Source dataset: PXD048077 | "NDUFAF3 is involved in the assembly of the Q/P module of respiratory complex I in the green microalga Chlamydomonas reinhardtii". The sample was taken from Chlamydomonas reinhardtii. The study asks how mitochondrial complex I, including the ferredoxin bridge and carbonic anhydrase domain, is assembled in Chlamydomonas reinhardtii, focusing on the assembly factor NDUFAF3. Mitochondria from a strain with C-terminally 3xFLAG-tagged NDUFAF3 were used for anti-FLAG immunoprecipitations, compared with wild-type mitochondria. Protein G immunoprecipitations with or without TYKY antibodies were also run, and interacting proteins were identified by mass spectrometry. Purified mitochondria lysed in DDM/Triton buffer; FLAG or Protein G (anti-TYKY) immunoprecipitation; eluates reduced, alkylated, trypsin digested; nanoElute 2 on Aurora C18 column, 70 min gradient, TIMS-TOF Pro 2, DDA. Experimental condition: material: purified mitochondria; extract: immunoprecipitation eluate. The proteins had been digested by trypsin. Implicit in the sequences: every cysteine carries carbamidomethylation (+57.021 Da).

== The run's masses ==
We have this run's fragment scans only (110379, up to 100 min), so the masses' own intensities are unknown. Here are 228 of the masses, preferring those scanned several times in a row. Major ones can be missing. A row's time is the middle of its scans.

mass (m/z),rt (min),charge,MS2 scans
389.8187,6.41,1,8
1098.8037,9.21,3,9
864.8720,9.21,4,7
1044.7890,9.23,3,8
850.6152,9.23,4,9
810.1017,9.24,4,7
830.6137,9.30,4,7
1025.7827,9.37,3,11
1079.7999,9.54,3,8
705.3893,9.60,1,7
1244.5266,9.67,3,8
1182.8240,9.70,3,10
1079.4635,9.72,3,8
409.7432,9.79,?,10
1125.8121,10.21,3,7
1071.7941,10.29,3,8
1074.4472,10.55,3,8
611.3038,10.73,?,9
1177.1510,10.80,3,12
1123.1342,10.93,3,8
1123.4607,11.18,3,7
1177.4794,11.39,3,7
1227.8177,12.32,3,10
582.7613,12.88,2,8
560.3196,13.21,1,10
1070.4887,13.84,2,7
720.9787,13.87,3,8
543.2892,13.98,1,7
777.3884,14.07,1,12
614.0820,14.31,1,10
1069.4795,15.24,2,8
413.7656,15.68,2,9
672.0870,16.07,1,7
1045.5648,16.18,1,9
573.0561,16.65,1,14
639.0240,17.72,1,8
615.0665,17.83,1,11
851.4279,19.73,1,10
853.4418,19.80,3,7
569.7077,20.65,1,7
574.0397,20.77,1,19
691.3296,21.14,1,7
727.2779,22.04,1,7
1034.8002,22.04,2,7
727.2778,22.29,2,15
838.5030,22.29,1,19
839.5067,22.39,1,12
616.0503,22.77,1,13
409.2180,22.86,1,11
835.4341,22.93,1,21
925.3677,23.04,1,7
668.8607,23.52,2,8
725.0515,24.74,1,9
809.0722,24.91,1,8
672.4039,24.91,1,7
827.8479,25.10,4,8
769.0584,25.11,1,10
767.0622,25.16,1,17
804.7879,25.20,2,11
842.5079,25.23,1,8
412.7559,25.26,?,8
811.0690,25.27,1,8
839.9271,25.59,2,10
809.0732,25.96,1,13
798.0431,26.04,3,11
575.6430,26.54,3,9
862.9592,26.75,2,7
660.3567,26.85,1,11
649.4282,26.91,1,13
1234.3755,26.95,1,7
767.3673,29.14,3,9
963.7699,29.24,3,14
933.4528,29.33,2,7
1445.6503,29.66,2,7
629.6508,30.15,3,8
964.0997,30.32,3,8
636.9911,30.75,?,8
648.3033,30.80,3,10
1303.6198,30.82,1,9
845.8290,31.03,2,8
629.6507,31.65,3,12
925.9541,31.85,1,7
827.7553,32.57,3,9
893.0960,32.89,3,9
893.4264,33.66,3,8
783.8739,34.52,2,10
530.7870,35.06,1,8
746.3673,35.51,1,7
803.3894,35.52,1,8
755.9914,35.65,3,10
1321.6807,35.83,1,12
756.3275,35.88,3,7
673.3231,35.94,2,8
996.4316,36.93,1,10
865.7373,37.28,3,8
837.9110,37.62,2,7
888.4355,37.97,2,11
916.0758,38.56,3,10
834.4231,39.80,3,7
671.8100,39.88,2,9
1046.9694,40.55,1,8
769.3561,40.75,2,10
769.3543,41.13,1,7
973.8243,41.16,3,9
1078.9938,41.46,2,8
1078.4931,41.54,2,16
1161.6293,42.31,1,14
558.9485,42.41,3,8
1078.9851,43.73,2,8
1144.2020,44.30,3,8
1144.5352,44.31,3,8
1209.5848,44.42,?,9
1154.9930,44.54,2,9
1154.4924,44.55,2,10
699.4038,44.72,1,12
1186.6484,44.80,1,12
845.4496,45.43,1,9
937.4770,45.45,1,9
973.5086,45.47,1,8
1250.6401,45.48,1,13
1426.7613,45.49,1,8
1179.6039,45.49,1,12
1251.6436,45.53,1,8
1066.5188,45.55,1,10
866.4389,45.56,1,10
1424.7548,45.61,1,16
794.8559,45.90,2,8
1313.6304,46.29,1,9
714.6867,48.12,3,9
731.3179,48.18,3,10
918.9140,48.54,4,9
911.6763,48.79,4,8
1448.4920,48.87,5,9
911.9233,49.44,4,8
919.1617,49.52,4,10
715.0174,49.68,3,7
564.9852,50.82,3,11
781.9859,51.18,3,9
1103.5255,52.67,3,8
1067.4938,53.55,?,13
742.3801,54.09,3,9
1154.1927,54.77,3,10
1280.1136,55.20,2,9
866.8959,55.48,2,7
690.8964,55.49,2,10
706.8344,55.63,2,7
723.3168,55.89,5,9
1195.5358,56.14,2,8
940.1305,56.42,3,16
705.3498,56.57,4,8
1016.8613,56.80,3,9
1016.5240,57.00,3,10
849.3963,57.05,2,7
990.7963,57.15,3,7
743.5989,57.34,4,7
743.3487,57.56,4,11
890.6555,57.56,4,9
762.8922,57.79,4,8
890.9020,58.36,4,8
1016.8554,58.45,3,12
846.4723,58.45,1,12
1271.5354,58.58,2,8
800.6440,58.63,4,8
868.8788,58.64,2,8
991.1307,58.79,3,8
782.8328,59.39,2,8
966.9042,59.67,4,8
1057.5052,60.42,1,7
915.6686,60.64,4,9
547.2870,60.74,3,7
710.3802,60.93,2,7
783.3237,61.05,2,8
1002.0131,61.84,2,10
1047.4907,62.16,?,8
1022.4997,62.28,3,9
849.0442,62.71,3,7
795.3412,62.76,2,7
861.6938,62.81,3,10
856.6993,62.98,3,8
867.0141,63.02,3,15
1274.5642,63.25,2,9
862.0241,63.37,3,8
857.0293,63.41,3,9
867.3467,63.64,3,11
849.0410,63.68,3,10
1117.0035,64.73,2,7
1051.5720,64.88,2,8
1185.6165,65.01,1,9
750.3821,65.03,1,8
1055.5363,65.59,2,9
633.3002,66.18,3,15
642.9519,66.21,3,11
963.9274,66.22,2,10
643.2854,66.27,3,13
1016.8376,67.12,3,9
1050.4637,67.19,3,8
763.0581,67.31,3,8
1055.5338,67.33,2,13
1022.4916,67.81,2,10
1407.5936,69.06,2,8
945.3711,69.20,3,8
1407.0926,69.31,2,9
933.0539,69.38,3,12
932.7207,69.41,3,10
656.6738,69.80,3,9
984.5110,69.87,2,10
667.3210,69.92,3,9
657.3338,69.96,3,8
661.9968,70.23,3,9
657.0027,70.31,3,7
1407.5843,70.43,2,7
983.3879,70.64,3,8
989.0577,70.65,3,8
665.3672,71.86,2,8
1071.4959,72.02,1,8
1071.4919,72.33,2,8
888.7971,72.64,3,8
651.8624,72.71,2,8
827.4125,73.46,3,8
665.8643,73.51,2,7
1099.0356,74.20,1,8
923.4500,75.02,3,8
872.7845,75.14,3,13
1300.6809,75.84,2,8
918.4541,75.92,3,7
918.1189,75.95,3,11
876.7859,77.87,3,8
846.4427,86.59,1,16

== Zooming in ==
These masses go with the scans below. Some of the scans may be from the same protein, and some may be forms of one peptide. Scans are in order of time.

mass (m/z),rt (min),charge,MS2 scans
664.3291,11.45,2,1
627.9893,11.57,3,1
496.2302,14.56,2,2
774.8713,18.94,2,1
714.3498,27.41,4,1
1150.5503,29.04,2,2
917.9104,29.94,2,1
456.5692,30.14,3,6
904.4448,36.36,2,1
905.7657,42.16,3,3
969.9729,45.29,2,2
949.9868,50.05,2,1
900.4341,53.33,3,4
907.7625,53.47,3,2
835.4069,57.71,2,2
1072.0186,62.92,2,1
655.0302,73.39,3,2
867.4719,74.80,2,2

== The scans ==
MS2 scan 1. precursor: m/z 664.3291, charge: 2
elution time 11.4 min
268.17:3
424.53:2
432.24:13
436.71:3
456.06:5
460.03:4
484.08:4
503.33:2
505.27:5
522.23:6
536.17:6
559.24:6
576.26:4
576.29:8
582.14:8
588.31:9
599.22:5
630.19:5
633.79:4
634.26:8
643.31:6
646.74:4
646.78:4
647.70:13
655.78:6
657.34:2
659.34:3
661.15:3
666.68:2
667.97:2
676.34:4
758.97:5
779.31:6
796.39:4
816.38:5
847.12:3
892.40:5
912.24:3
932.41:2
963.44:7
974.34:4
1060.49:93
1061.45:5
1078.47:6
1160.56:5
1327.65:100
Candidates:
1. APVPADSNSGVGEK, probability 0.90
Peak identities:
- prec, 1327.65
- y11, 1060.49
- y4, 432.24
- y6, 576.29
- y10, 963.44
- y11-NH3++, 522.23
- y9, 892.40
- b3, 268.17

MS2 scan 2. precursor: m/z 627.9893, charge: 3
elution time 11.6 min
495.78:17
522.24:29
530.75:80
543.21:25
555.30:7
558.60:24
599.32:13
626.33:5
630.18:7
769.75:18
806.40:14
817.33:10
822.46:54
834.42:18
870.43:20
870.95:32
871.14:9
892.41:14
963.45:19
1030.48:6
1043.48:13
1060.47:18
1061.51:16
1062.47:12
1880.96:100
Against scan 1, the neutral mass is about 554.30 Da heavier. The peaks in common include that scan's y9, y10 and y11. Moved by the same mass: scan 1's b3 to 822.46 (b9 here).
Candidates:
1. AAGAQRAPVPADSNSGVGEK, probability 0.90
Peak identities:
- y11++, 530.75
- b9, 822.46
- y11-NH3++, 522.24
- y18++, 870.43
- y10, 963.45
- y11, 1060.47
- b11++, 495.78
- y16++, 806.40
- y9, 892.41
- y11-NH3, 1043.48
- b6, 555.30
- b7, 626.33

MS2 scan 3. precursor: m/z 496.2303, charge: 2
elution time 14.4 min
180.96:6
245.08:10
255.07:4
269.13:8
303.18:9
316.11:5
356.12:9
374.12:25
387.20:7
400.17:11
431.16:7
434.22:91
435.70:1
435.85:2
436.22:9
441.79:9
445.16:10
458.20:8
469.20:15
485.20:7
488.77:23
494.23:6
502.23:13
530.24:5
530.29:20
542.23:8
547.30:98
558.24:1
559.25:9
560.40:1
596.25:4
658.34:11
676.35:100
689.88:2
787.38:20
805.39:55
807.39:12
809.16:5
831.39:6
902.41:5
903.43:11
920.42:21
Candidates:
1. ADEELMQR, probability 0.99
Peak identities:
- y5, 676.35
- y4, 547.30
- y3, 434.22
- y6, 805.39
- internal DEE, 374.12
- y7, 920.42
- y6-H2O, 787.38
- y4-NH3, 530.29
- internal ELMQ, 502.23
- y5-H2O, 658.34
- b4, 445.16
- y2, 303.18
- y7-H2O, 902.41
- b3, 316.11
- a5, 530.24
- b5, 558.24

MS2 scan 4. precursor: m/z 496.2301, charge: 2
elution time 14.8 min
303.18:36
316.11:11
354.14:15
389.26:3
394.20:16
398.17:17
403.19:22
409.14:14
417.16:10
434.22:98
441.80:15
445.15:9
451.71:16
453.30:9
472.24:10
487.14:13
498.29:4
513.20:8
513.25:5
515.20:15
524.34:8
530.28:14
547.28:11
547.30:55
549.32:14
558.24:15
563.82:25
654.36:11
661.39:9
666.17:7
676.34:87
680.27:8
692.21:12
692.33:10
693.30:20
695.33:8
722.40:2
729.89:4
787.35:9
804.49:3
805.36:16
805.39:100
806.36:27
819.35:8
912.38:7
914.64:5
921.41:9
The same precursor as scan 3 and at about the same time. Shared peaks include that scan's b3, b4, b5, y2, y3, y4, y5 and y6.
Candidates:
1. ADEELMQR, probability 0.99
Peak identities:
- y6, 805.39
- y3, 434.22
- y5, 676.34
- y4, 547.30
- y2, 303.18
- y6++, 403.19
- y7-H2O++, 451.71
- y6-H2O++, 394.20
- b5, 558.24
- y4-NH3, 530.28
- b3, 316.11
- a4, 417.16
- b4, 445.15

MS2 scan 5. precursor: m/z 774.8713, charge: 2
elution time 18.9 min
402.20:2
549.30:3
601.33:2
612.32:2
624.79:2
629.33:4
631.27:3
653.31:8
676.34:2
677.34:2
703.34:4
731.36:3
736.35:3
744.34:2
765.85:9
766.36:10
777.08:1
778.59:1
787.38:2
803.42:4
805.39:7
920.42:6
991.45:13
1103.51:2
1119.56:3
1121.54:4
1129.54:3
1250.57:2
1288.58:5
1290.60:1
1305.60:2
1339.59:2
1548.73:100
Relative to scan 3, the neutral mass is about 557.28 Da heavier. The peaks in common include scan 3's y5, y6 and y7.
Candidates:
1. SGVGEKADEELMQR, probability 0.99
Peak identities:
- prec, 1548.73
- y8, 991.45
- prec-NH3++, 766.36
- prec-H2O++, 765.85
- y11++, 653.31
- y6, 805.39
- y7, 920.42
- y11-NH3, 1288.58
- b7, 629.33
- y9, 1119.56
- y13++, 731.36
- b8, 744.34
- y6-H2O, 787.38
- y10++, 624.79
- y5, 676.34
- y11, 1305.60
- a7, 601.33

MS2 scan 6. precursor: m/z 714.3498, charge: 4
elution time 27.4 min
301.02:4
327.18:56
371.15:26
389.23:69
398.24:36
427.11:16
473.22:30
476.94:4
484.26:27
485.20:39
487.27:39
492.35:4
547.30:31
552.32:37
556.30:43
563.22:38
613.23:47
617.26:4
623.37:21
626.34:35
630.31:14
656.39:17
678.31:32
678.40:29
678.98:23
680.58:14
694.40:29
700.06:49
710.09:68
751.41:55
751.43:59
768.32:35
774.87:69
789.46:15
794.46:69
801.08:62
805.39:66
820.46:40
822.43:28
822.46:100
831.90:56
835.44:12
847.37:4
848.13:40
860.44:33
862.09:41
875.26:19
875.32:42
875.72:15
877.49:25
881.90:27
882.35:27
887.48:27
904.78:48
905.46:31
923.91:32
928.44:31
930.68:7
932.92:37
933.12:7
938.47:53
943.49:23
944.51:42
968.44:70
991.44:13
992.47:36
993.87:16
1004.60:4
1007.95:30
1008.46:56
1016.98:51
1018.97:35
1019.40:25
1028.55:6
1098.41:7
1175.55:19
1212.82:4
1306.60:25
Against scan 2, this peptide measures about 972.42 Da heavier. Recurring here: scan 2's b7 and b9. Shifted by that mass, divided by the ion's charge: that scan's y11++ to 1016.98 (y19++ here).
Candidates:
1. AAGAQRAPVPADSNSGVGEKADEELMQR, probability 0.90
Peak identities:
- b9, 822.46
- y18++, 968.44
- y14++, 774.87
- prec-NH3++++, 710.09
- y6, 805.39
- y19-NH3++, 1008.46
- y15++, 831.90
- y19++, 1016.98
- y26+++, 904.78
- y24+++, 862.09
- internal PADSN, 485.20
- b11-NH3++, 487.27
- y17++, 932.92
- b7, 626.34
- y19+++, 678.31
- y17-H2O++, 923.91
- y27+++, 928.44
- y4, 547.30
- y19-H2O++, 1007.95
- internal PADS, 371.15
- y8, 991.44

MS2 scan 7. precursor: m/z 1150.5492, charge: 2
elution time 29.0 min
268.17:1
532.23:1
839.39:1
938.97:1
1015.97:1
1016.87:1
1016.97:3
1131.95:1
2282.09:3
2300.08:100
Candidates:
1. APVPADSNSGVGEKADEELMQR, probability 0.60
Peak identities:
- prec, 2300.08
- y19++, 1016.97
- b9, 839.39

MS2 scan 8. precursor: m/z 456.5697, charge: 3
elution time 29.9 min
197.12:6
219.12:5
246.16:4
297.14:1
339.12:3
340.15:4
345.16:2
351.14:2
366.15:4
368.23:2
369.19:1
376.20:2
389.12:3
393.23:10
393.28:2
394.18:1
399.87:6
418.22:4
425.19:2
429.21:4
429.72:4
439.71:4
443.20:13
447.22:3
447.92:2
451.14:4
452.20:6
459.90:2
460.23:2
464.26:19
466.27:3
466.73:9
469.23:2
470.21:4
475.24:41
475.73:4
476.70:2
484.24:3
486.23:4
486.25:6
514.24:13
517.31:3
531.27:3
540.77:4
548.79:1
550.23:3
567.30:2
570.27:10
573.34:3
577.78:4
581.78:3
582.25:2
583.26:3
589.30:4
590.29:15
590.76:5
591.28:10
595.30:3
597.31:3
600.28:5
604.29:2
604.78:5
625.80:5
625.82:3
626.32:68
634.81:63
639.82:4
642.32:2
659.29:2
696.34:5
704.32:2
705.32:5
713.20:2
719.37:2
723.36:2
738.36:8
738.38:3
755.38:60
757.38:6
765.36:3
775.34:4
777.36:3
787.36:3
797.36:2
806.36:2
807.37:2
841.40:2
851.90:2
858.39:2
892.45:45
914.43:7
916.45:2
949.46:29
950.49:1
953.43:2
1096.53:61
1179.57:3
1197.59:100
Candidates:
1. VATFGHQYAFAR, probability 0.99
Peak identities:
- y10, 1197.59
- y11++, 634.81
- y9, 1096.53
- y6, 755.38
- y7, 892.45
- y8++, 475.24
- y8, 949.46
- y4, 464.26
- y10-H2O++, 590.29
- y3, 393.23
- y8-NH3++, 466.73
- y6-NH3, 738.36
- internal AF, 219.12
- y11-H2O++, 625.80
- y2, 246.16
- b6-H2O, 595.30
- y10-H2O, 1179.57
- b7-H2O, 723.36
- y3-NH3, 376.20

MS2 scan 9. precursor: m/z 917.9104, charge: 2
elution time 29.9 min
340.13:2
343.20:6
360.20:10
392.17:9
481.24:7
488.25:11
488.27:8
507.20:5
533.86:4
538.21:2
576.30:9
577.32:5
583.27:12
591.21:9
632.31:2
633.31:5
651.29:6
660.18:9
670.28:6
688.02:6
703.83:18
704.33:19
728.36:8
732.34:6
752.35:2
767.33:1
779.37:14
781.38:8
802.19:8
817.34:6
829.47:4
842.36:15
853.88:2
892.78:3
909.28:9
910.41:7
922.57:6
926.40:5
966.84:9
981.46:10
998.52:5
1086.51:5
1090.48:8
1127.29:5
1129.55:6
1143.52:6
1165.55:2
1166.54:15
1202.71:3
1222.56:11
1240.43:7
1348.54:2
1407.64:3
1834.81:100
Candidates:
1. GAEGGGPSGPSAMFGSGAGAGR, probability 0.99
Peak identities:
- prec, 1834.81
- y16++ 13C, 704.33
- y16++, 703.83
- y9, 779.37
- y13++, 583.27
- y6, 488.25
- y14, 1222.56
- y11, 981.46
- y4, 360.20
- y10, 910.41
- y17++, 732.34
- b9, 670.28
- y20++, 853.88
- y18-NH3++, 752.35
- y13, 1165.55
- y8, 632.31
- b10, 767.33

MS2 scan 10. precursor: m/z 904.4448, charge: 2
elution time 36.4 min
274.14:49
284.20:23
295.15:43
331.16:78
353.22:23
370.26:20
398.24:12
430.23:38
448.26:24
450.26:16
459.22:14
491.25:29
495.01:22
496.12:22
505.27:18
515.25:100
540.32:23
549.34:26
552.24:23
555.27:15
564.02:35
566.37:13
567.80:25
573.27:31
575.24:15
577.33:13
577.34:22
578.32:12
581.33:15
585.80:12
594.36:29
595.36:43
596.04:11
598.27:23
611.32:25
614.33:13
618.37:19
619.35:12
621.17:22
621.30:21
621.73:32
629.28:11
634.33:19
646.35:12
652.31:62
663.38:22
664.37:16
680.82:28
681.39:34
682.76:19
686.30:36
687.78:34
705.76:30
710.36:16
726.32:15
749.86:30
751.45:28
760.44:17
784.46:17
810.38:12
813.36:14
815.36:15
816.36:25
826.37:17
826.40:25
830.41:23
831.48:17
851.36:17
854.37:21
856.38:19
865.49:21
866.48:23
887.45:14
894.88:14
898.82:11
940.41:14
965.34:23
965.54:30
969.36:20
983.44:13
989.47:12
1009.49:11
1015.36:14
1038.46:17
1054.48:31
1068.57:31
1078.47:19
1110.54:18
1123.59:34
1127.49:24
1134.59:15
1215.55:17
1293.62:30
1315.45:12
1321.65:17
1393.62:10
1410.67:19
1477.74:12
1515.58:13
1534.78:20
Candidates:
1. LLGNPVSPSGAEGGGPSGPSA, probability 0.99
Peak identities:
- y6, 515.25
- y4, 331.16
- y3, 274.14
- y9, 686.30
- b7, 681.39
- b15, 1293.62
- b6, 594.36
- y14, 1127.49
- b3, 284.20
- b9 13C, 866.48
- b7-H2O, 663.38
- b9, 865.49
- b18, 1534.78
- y17, 1410.67
- b8-H2O, 760.44
- b7-NH3, 664.37
- y10, 815.36
- a6, 566.37
- b6-NH3, 577.33
- b17, 1477.74
- b4, 398.24
- y8, 629.28

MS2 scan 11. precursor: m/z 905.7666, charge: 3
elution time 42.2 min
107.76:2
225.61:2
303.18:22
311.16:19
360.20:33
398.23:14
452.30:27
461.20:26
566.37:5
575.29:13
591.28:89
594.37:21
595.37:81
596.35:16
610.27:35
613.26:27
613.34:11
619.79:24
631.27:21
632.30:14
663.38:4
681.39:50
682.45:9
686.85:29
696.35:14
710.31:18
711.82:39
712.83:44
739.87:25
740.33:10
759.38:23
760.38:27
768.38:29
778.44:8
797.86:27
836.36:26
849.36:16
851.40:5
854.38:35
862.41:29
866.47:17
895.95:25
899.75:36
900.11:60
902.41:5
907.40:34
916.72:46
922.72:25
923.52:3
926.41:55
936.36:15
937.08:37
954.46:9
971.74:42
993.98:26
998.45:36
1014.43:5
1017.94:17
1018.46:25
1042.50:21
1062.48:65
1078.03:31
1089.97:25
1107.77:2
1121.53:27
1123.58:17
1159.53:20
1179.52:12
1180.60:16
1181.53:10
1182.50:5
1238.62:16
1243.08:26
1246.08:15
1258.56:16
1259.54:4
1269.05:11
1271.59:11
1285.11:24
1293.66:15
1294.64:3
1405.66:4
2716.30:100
Against scan 10, the neutral mass is about 907.40 Da heavier. Shared peaks include scan 10's b6 and b7. Shifted by that mass: scan 10's y3 to 1181.53 (y13 here).
Candidates:
1. LLGNPVSPSGAEGGGPSGPSAM[Oxidation]FGSGAGAGR, probability 0.90
Peak identities:
- y13++, 591.28
- prec-NH3+++, 900.11
- y10, 926.41
- b7, 681.39
- y16++, 711.82
- prec-H2O+++, 899.75
- y4, 360.20
- y10-CH4SO, 862.41
- y14++, 619.79
- y3, 303.18
- b6, 594.37
- y27++, 1159.53
- y24++, 1017.94
- b15, 1293.66
- y8, 632.30
- b4, 398.23
- y7, 575.29
- y17++, 740.33
- y13, 1181.53
- b8, 778.44
- a6, 566.37
- b7-H2O, 663.38

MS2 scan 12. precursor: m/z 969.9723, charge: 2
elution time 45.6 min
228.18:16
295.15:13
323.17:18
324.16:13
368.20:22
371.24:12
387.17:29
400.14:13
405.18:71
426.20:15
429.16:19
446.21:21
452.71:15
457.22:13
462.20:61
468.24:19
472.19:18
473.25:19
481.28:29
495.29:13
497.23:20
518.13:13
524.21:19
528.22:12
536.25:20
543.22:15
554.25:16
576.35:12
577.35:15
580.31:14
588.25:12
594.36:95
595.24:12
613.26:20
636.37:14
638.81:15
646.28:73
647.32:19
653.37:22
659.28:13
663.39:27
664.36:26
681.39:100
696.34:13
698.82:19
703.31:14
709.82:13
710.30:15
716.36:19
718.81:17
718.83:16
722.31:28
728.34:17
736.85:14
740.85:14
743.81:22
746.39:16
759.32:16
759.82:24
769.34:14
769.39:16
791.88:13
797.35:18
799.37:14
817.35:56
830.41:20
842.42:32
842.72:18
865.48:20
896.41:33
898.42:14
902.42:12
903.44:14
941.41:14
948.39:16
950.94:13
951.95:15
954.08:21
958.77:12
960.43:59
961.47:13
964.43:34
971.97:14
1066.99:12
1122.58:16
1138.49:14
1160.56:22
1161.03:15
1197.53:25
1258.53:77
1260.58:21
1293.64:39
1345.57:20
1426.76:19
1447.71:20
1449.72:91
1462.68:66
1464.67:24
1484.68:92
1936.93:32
Relative to scan 10, the neutral mass is about 131.06 Da heavier. The peaks in common include scan 10's b6, b7, b9 and b15. Moved by the same mass: scan 10's y4 to 462.20 (y5 here), y9 to 817.35 (y10 here), y14 to 1258.53 (y15 here).
Candidates:
1. LLGNPVSPSGAEGGGPSGPSAM, probability 0.90
Peak identities:
- b7, 681.39
- b6, 594.36
- y15, 1258.53
- y7, 646.28
- y4, 405.18
- y5, 462.20
- y10, 817.35
- b15, 1293.64
- y4-H2O, 387.17
- b7-H2O, 663.39
- b7-NH3, 664.36
- b9, 865.48
- y16, 1345.57
- internal PVSPS, 468.24
- b12, 1122.58
- y8, 703.31
- b5, 495.29
- b6-H2O, 576.35

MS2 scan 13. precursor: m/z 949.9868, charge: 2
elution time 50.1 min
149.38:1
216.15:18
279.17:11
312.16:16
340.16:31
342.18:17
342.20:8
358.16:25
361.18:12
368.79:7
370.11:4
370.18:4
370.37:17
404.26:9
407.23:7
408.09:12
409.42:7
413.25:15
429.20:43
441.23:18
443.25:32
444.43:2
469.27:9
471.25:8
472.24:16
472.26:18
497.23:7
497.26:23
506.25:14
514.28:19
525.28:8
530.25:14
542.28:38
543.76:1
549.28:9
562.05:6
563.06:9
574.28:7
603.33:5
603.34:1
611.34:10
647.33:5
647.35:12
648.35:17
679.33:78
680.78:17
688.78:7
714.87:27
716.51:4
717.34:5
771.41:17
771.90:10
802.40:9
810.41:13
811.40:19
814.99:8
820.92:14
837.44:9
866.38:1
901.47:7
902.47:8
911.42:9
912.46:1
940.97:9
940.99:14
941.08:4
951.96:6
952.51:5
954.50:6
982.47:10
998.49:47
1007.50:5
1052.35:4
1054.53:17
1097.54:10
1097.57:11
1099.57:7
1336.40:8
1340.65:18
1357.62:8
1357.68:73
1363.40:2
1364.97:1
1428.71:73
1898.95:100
Candidates:
1. ELDLAPYVSTYGADRTK, probability 0.99
Peak identities:
- prec, 1898.95
- y12++, 679.33
- y13, 1428.71
- y12, 1357.68
- y9, 998.49
- b5, 542.28
- a4, 443.25
- b3-H2O, 340.16
- y13++, 714.87
- b3, 358.16
- y12-NH3, 1340.65
- y14++, 771.41
- y7, 810.41
- y6, 647.35
- y10, 1097.57
- prec-H2O++, 940.97
- y10++, 549.28
- b7, 802.40
- y3, 404.26
- internal LDL, 342.20
- b4, 471.25
- b8 13C, 902.47
- b8, 901.47

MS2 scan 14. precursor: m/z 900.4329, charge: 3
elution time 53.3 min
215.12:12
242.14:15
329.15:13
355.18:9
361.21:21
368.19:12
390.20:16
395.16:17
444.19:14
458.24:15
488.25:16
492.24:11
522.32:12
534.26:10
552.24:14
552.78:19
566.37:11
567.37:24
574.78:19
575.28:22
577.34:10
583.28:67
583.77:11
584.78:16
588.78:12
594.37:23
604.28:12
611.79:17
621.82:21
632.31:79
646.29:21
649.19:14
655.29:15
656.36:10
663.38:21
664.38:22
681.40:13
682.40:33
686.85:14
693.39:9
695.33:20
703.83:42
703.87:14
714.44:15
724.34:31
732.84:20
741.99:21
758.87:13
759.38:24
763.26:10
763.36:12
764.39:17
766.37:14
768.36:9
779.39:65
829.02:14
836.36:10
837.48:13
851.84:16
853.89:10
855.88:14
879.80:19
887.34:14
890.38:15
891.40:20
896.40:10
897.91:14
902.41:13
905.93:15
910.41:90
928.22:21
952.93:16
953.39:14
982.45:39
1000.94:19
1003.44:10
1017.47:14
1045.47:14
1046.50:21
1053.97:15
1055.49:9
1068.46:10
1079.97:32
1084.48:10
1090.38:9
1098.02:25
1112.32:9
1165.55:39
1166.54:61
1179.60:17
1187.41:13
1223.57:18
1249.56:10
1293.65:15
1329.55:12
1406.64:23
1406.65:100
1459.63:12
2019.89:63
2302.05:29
Compared with scan 11, the neutral mass is about 16.00 Da lighter. Recurring here: that scan's b6, b7, b15, y7 and y8. Shifted by that mass, divided by the ion's charge: scan 11's y10 to 910.41, y13 to 1165.55, y13++ to 583.28, y14++ to 611.79, y16++ to 703.83.
Candidates:
1. LLGNPVSPSGAEGGGPSGPSAMFGSGAGAGR, probability 0.90
Peak identities:
- y16, 1406.65
- y10, 910.41
- y8, 632.31
- y13++, 583.28
- y9, 779.39
- y16++, 703.83
- y13, 1165.55
- y27, 2302.05
- b6, 594.37
- b7-NH3, 664.38
- y7, 575.28
- y15-H2O++, 646.29
- b7-H2O, 663.38
- y16-NH3++, 695.33
- y24-H2O++, 1000.94
- y14++, 611.79
- b13, 1179.60
- y6, 488.25
- y9++, 390.20
- b15, 1293.65
- y15++, 655.29
- b7, 681.40
- internal GNPV, 368.19
- a6, 566.37
- b6-NH3, 577.34
- y20++, 853.89

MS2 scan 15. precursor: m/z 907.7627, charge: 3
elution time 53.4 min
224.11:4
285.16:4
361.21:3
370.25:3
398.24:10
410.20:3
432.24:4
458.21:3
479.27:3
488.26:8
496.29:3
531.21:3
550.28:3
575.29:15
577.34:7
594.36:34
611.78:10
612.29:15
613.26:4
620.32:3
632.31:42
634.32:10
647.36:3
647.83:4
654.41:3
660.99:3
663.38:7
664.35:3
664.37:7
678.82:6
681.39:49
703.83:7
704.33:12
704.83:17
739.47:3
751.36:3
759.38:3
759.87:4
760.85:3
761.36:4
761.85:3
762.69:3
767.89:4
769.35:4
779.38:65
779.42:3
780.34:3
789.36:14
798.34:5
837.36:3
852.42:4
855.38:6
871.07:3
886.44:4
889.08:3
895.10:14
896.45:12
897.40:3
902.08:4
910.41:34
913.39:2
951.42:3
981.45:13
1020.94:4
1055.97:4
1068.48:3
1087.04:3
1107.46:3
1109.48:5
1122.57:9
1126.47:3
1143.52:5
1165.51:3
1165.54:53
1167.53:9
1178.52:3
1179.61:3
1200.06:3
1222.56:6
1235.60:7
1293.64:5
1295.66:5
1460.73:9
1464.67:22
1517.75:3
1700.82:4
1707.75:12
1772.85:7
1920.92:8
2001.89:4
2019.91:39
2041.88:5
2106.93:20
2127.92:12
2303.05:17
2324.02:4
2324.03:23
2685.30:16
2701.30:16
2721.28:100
Relative to scan 14, this peptide measures about 21.99 Da heavier. Recurring here: that scan's y6, y7, y8, y9, y10, y13, y14++ and y16++. Shifted by that mass: scan 14's y27 to 2324.03.
Candidates:
1. LLGNPVSPSGAEGGGPSGPSAMFGSGAGAGR and a sodium ion in place of a proton (+21.982 Da), position not fixed by the fragments, probability 0.90
Peak identities:
- prec, 2721.28
- y9, 779.38
- y13, 1165.54
- b7, 681.39
- y8, 632.31
- b6, 594.36
- y10, 910.41
- y27, 2324.03
- y16++ 13C2, 704.83
- y7, 575.29
- y19++, 789.36
- y11, 981.45
- y16++ 13C, 704.33
- y25, 2127.92
- b4, 398.24
- y14++, 611.78
- y6, 488.26
- y16++, 703.83
- b6-NH3, 577.34
- b7-H2O, 663.38
- b7-NH3, 664.37
- y14, 1222.56
- y9-H2O, 761.36
- prec-NH3+++, 902.08
- y24++, 1020.94
- y12, 1068.48
- y19-H2O++, 780.34
- y18++, 760.85

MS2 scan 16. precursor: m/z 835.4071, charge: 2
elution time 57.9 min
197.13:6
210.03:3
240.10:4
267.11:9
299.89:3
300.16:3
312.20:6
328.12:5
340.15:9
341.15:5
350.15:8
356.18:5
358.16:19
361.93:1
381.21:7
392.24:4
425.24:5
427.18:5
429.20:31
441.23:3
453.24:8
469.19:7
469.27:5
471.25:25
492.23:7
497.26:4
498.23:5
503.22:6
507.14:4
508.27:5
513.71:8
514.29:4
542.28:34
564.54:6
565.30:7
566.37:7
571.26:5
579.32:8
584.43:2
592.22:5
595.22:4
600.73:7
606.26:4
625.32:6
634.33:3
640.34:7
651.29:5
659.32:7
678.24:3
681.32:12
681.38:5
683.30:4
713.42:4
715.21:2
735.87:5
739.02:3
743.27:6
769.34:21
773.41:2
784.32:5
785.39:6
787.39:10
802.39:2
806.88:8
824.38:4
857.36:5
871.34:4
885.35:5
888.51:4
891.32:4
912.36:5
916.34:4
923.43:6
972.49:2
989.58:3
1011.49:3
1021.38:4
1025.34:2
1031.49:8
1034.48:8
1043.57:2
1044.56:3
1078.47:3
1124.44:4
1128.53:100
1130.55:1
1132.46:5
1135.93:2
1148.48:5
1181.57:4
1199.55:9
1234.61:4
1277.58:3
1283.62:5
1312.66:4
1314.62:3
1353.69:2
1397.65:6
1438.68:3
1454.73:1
Relative to scan 13, this peptide measures about 229.16 Da lighter. Recurring here: that scan's b3, b4, b5 and b7. Moved by the same mass: that scan's y9 to 769.34 (y7 here), y12 to 1128.53 (y10 here), y13 to 1199.55 (y11 here).
Candidates:
1. ELDLAPYVSTYGADR, probability 0.90
Peak identities:
- y10, 1128.53
- b5, 542.28
- b4, 471.25
- y7, 769.34
- b3, 358.16
- b3-H2O, 340.15
- y11, 1199.55
- y9, 1031.49
- b4-H2O, 453.24
- a5, 514.29
- y12, 1312.66
- b11-H2O, 1234.61
- y11-H2O, 1181.57
- internal DLA, 300.16
- b7, 802.39

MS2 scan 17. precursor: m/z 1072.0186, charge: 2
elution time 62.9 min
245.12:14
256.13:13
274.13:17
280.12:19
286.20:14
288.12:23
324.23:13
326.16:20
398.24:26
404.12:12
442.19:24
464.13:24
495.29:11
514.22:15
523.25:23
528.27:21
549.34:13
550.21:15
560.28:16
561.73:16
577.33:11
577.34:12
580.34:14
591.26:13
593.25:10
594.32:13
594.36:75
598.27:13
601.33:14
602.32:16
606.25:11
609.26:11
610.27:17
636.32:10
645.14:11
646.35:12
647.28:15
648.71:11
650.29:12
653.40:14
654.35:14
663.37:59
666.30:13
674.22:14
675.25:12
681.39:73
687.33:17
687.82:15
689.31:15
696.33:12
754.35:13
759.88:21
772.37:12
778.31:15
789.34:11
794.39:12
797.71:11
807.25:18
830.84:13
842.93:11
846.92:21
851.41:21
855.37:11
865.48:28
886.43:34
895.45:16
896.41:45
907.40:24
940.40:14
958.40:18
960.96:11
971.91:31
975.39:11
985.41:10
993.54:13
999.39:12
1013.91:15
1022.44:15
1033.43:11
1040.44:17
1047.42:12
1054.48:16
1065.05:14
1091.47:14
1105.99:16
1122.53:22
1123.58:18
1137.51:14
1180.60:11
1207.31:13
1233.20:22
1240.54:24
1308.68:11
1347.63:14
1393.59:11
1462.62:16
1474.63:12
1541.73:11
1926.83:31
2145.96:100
Against scan 12, this peptide measures about 204.09 Da heavier. The peaks in common include scan 12's b5, b6, b7 and b9. Shifted by that mass: scan 12's y4 to 609.26 (y6 here), y5 to 666.30 (y7 here), y8 to 907.40 (y10 here), y15 to 1462.62 (y17 here).
Candidates:
1. LLGNPVSPSGAEGGGPSGPSAMFG, probability 0.90
Peak identities:
- b6, 594.36
- b7, 681.39
- b7-H2O, 663.37
- b9, 865.48
- b4, 398.24
- internal PSGAE, 442.19
- y10, 907.40
- y17, 1462.62
- a7, 653.40
- y7, 666.30
- internal PSA, 256.13
- y6-H2O, 591.26
- b11, 993.54
- b5, 495.29
- y6, 609.26
- b6-NH3, 577.33

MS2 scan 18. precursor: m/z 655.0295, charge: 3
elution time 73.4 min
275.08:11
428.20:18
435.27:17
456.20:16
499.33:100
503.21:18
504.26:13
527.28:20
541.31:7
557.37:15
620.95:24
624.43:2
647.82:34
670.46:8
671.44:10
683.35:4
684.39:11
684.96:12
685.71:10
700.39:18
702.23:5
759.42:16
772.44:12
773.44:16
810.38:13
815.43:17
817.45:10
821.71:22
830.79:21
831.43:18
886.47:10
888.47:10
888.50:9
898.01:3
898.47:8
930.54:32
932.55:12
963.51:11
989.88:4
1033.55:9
Candidates:
1. TKLLTLMEFNCLPVVGK, probability 0.90
Peak identities:
- y5, 499.33
- b8, 930.54
- b5, 557.37
- y7, 772.44
- y9, 1033.55
- b6, 670.46

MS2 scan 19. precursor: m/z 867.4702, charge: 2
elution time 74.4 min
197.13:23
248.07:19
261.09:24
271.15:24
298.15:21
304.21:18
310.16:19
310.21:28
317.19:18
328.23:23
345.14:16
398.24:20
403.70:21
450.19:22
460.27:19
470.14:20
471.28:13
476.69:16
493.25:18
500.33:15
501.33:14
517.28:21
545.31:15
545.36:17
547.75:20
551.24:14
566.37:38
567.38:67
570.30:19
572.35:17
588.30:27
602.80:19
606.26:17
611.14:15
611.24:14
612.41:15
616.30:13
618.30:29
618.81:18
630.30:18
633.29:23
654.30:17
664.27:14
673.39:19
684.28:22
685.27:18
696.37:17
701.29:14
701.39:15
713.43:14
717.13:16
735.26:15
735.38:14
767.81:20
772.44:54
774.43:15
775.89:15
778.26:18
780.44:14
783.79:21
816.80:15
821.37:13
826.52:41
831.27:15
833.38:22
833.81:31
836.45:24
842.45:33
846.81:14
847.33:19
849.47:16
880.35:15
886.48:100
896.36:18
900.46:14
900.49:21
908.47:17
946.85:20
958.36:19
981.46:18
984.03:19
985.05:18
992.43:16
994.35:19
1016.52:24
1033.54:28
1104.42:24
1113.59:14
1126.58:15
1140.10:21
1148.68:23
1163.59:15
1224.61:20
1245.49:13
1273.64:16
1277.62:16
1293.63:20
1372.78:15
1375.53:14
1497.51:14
Compared with scan 18, the neutral mass is about 229.14 Da lighter. The peaks in common include that scan's y7 and y9. Shifted by that mass: scan 18's b5 to 328.23 (b3 here), b8 to 701.39 (b6 here).
Candidates:
1. LLTLMEFNCLPVVGK, probability 0.99
Peak identities:
- y8, 886.48
- y7, 772.44
- y9, 1033.54
- b3-H2O, 310.21
- y9-NH3, 1016.52
- b3, 328.23
- y9++, 517.28
- y11, 1293.63
- a6, 673.39
- b5, 572.35
- y6, 612.41
- b6, 701.39

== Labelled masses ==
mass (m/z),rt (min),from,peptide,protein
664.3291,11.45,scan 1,APVPADSNSGVGEK,Uncharacterized protein (A0A2K3E093)
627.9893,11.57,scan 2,AAGAQRAPVPADSNSGVGEK,Uncharacterized protein (A0A2K3E093)
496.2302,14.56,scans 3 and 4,ADEELMQR,Uncharacterized protein (A0A2K3E093)
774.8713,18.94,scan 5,SGVGEKADEELMQR,Uncharacterized protein (A0A2K3E093)
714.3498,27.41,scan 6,AAGAQRAPVPADSNSGVGEKADEELMQR,Uncharacterized protein (A0A2K3E093)
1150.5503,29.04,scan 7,APVPADSNSGVGEKADEELMQR (uncertain),"Uncharacterized protein (A0A2K3E093), if the peptide is right"
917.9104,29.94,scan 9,GAEGGGPSGPSAMFGSGAGAGR,Uncharacterized protein (A0A2K3E093)
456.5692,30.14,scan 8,VATFGHQYAFAR,Uncharacterized protein (A0A2K3E093)
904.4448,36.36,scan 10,LLGNPVSPSGAEGGGPSGPSA,Uncharacterized protein (A0A2K3E093)
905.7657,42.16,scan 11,LLGNPVSPSGAEGGGPSGPSAM[Oxidation]FGSGAGAGR,Uncharacterized protein (A0A2K3E093)
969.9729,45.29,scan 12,LLGNPVSPSGAEGGGPSGPSAM,Uncharacterized protein (A0A2K3E093)
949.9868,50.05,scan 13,ELDLAPYVSTYGADRTK,Uncharacterized protein (A0A2K3E093)
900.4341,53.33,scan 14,LLGNPVSPSGAEGGGPSGPSAMFGSGAGAGR,Uncharacterized protein (A0A2K3E093)
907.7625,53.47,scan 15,"LLGNPVSPSGAEGGGPSGPSAMFGSGAGAGR plus a sodium ion in place of a proton (+21.982 Da), site not determined",Uncharacterized protein (A0A2K3E093)
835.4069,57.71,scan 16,ELDLAPYVSTYGADR,Uncharacterized protein (A0A2K3E093)
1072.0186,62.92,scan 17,LLGNPVSPSGAEGGGPSGPSAMFG,Uncharacterized protein (A0A2K3E093)
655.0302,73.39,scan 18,TKLLTLMEFNCLPVVGK,Uncharacterized protein (A0A2K3E093)
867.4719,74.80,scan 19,LLTLMEFNCLPVVGK,Uncharacterized protein (A0A2K3E093)

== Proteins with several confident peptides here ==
- Scans 1, 2, 3, 4, 5, 6, 8, 9, 10, 11, 12, 13, 14, 15, 16, 17, 18 and 19: 15 peptides of Uncharacterized protein (CHLRE_02g077200v5, A0A2K3E093). These scans cover residues 102-145 and 210-268 of its 273 residues. Scan 7 may belong here too.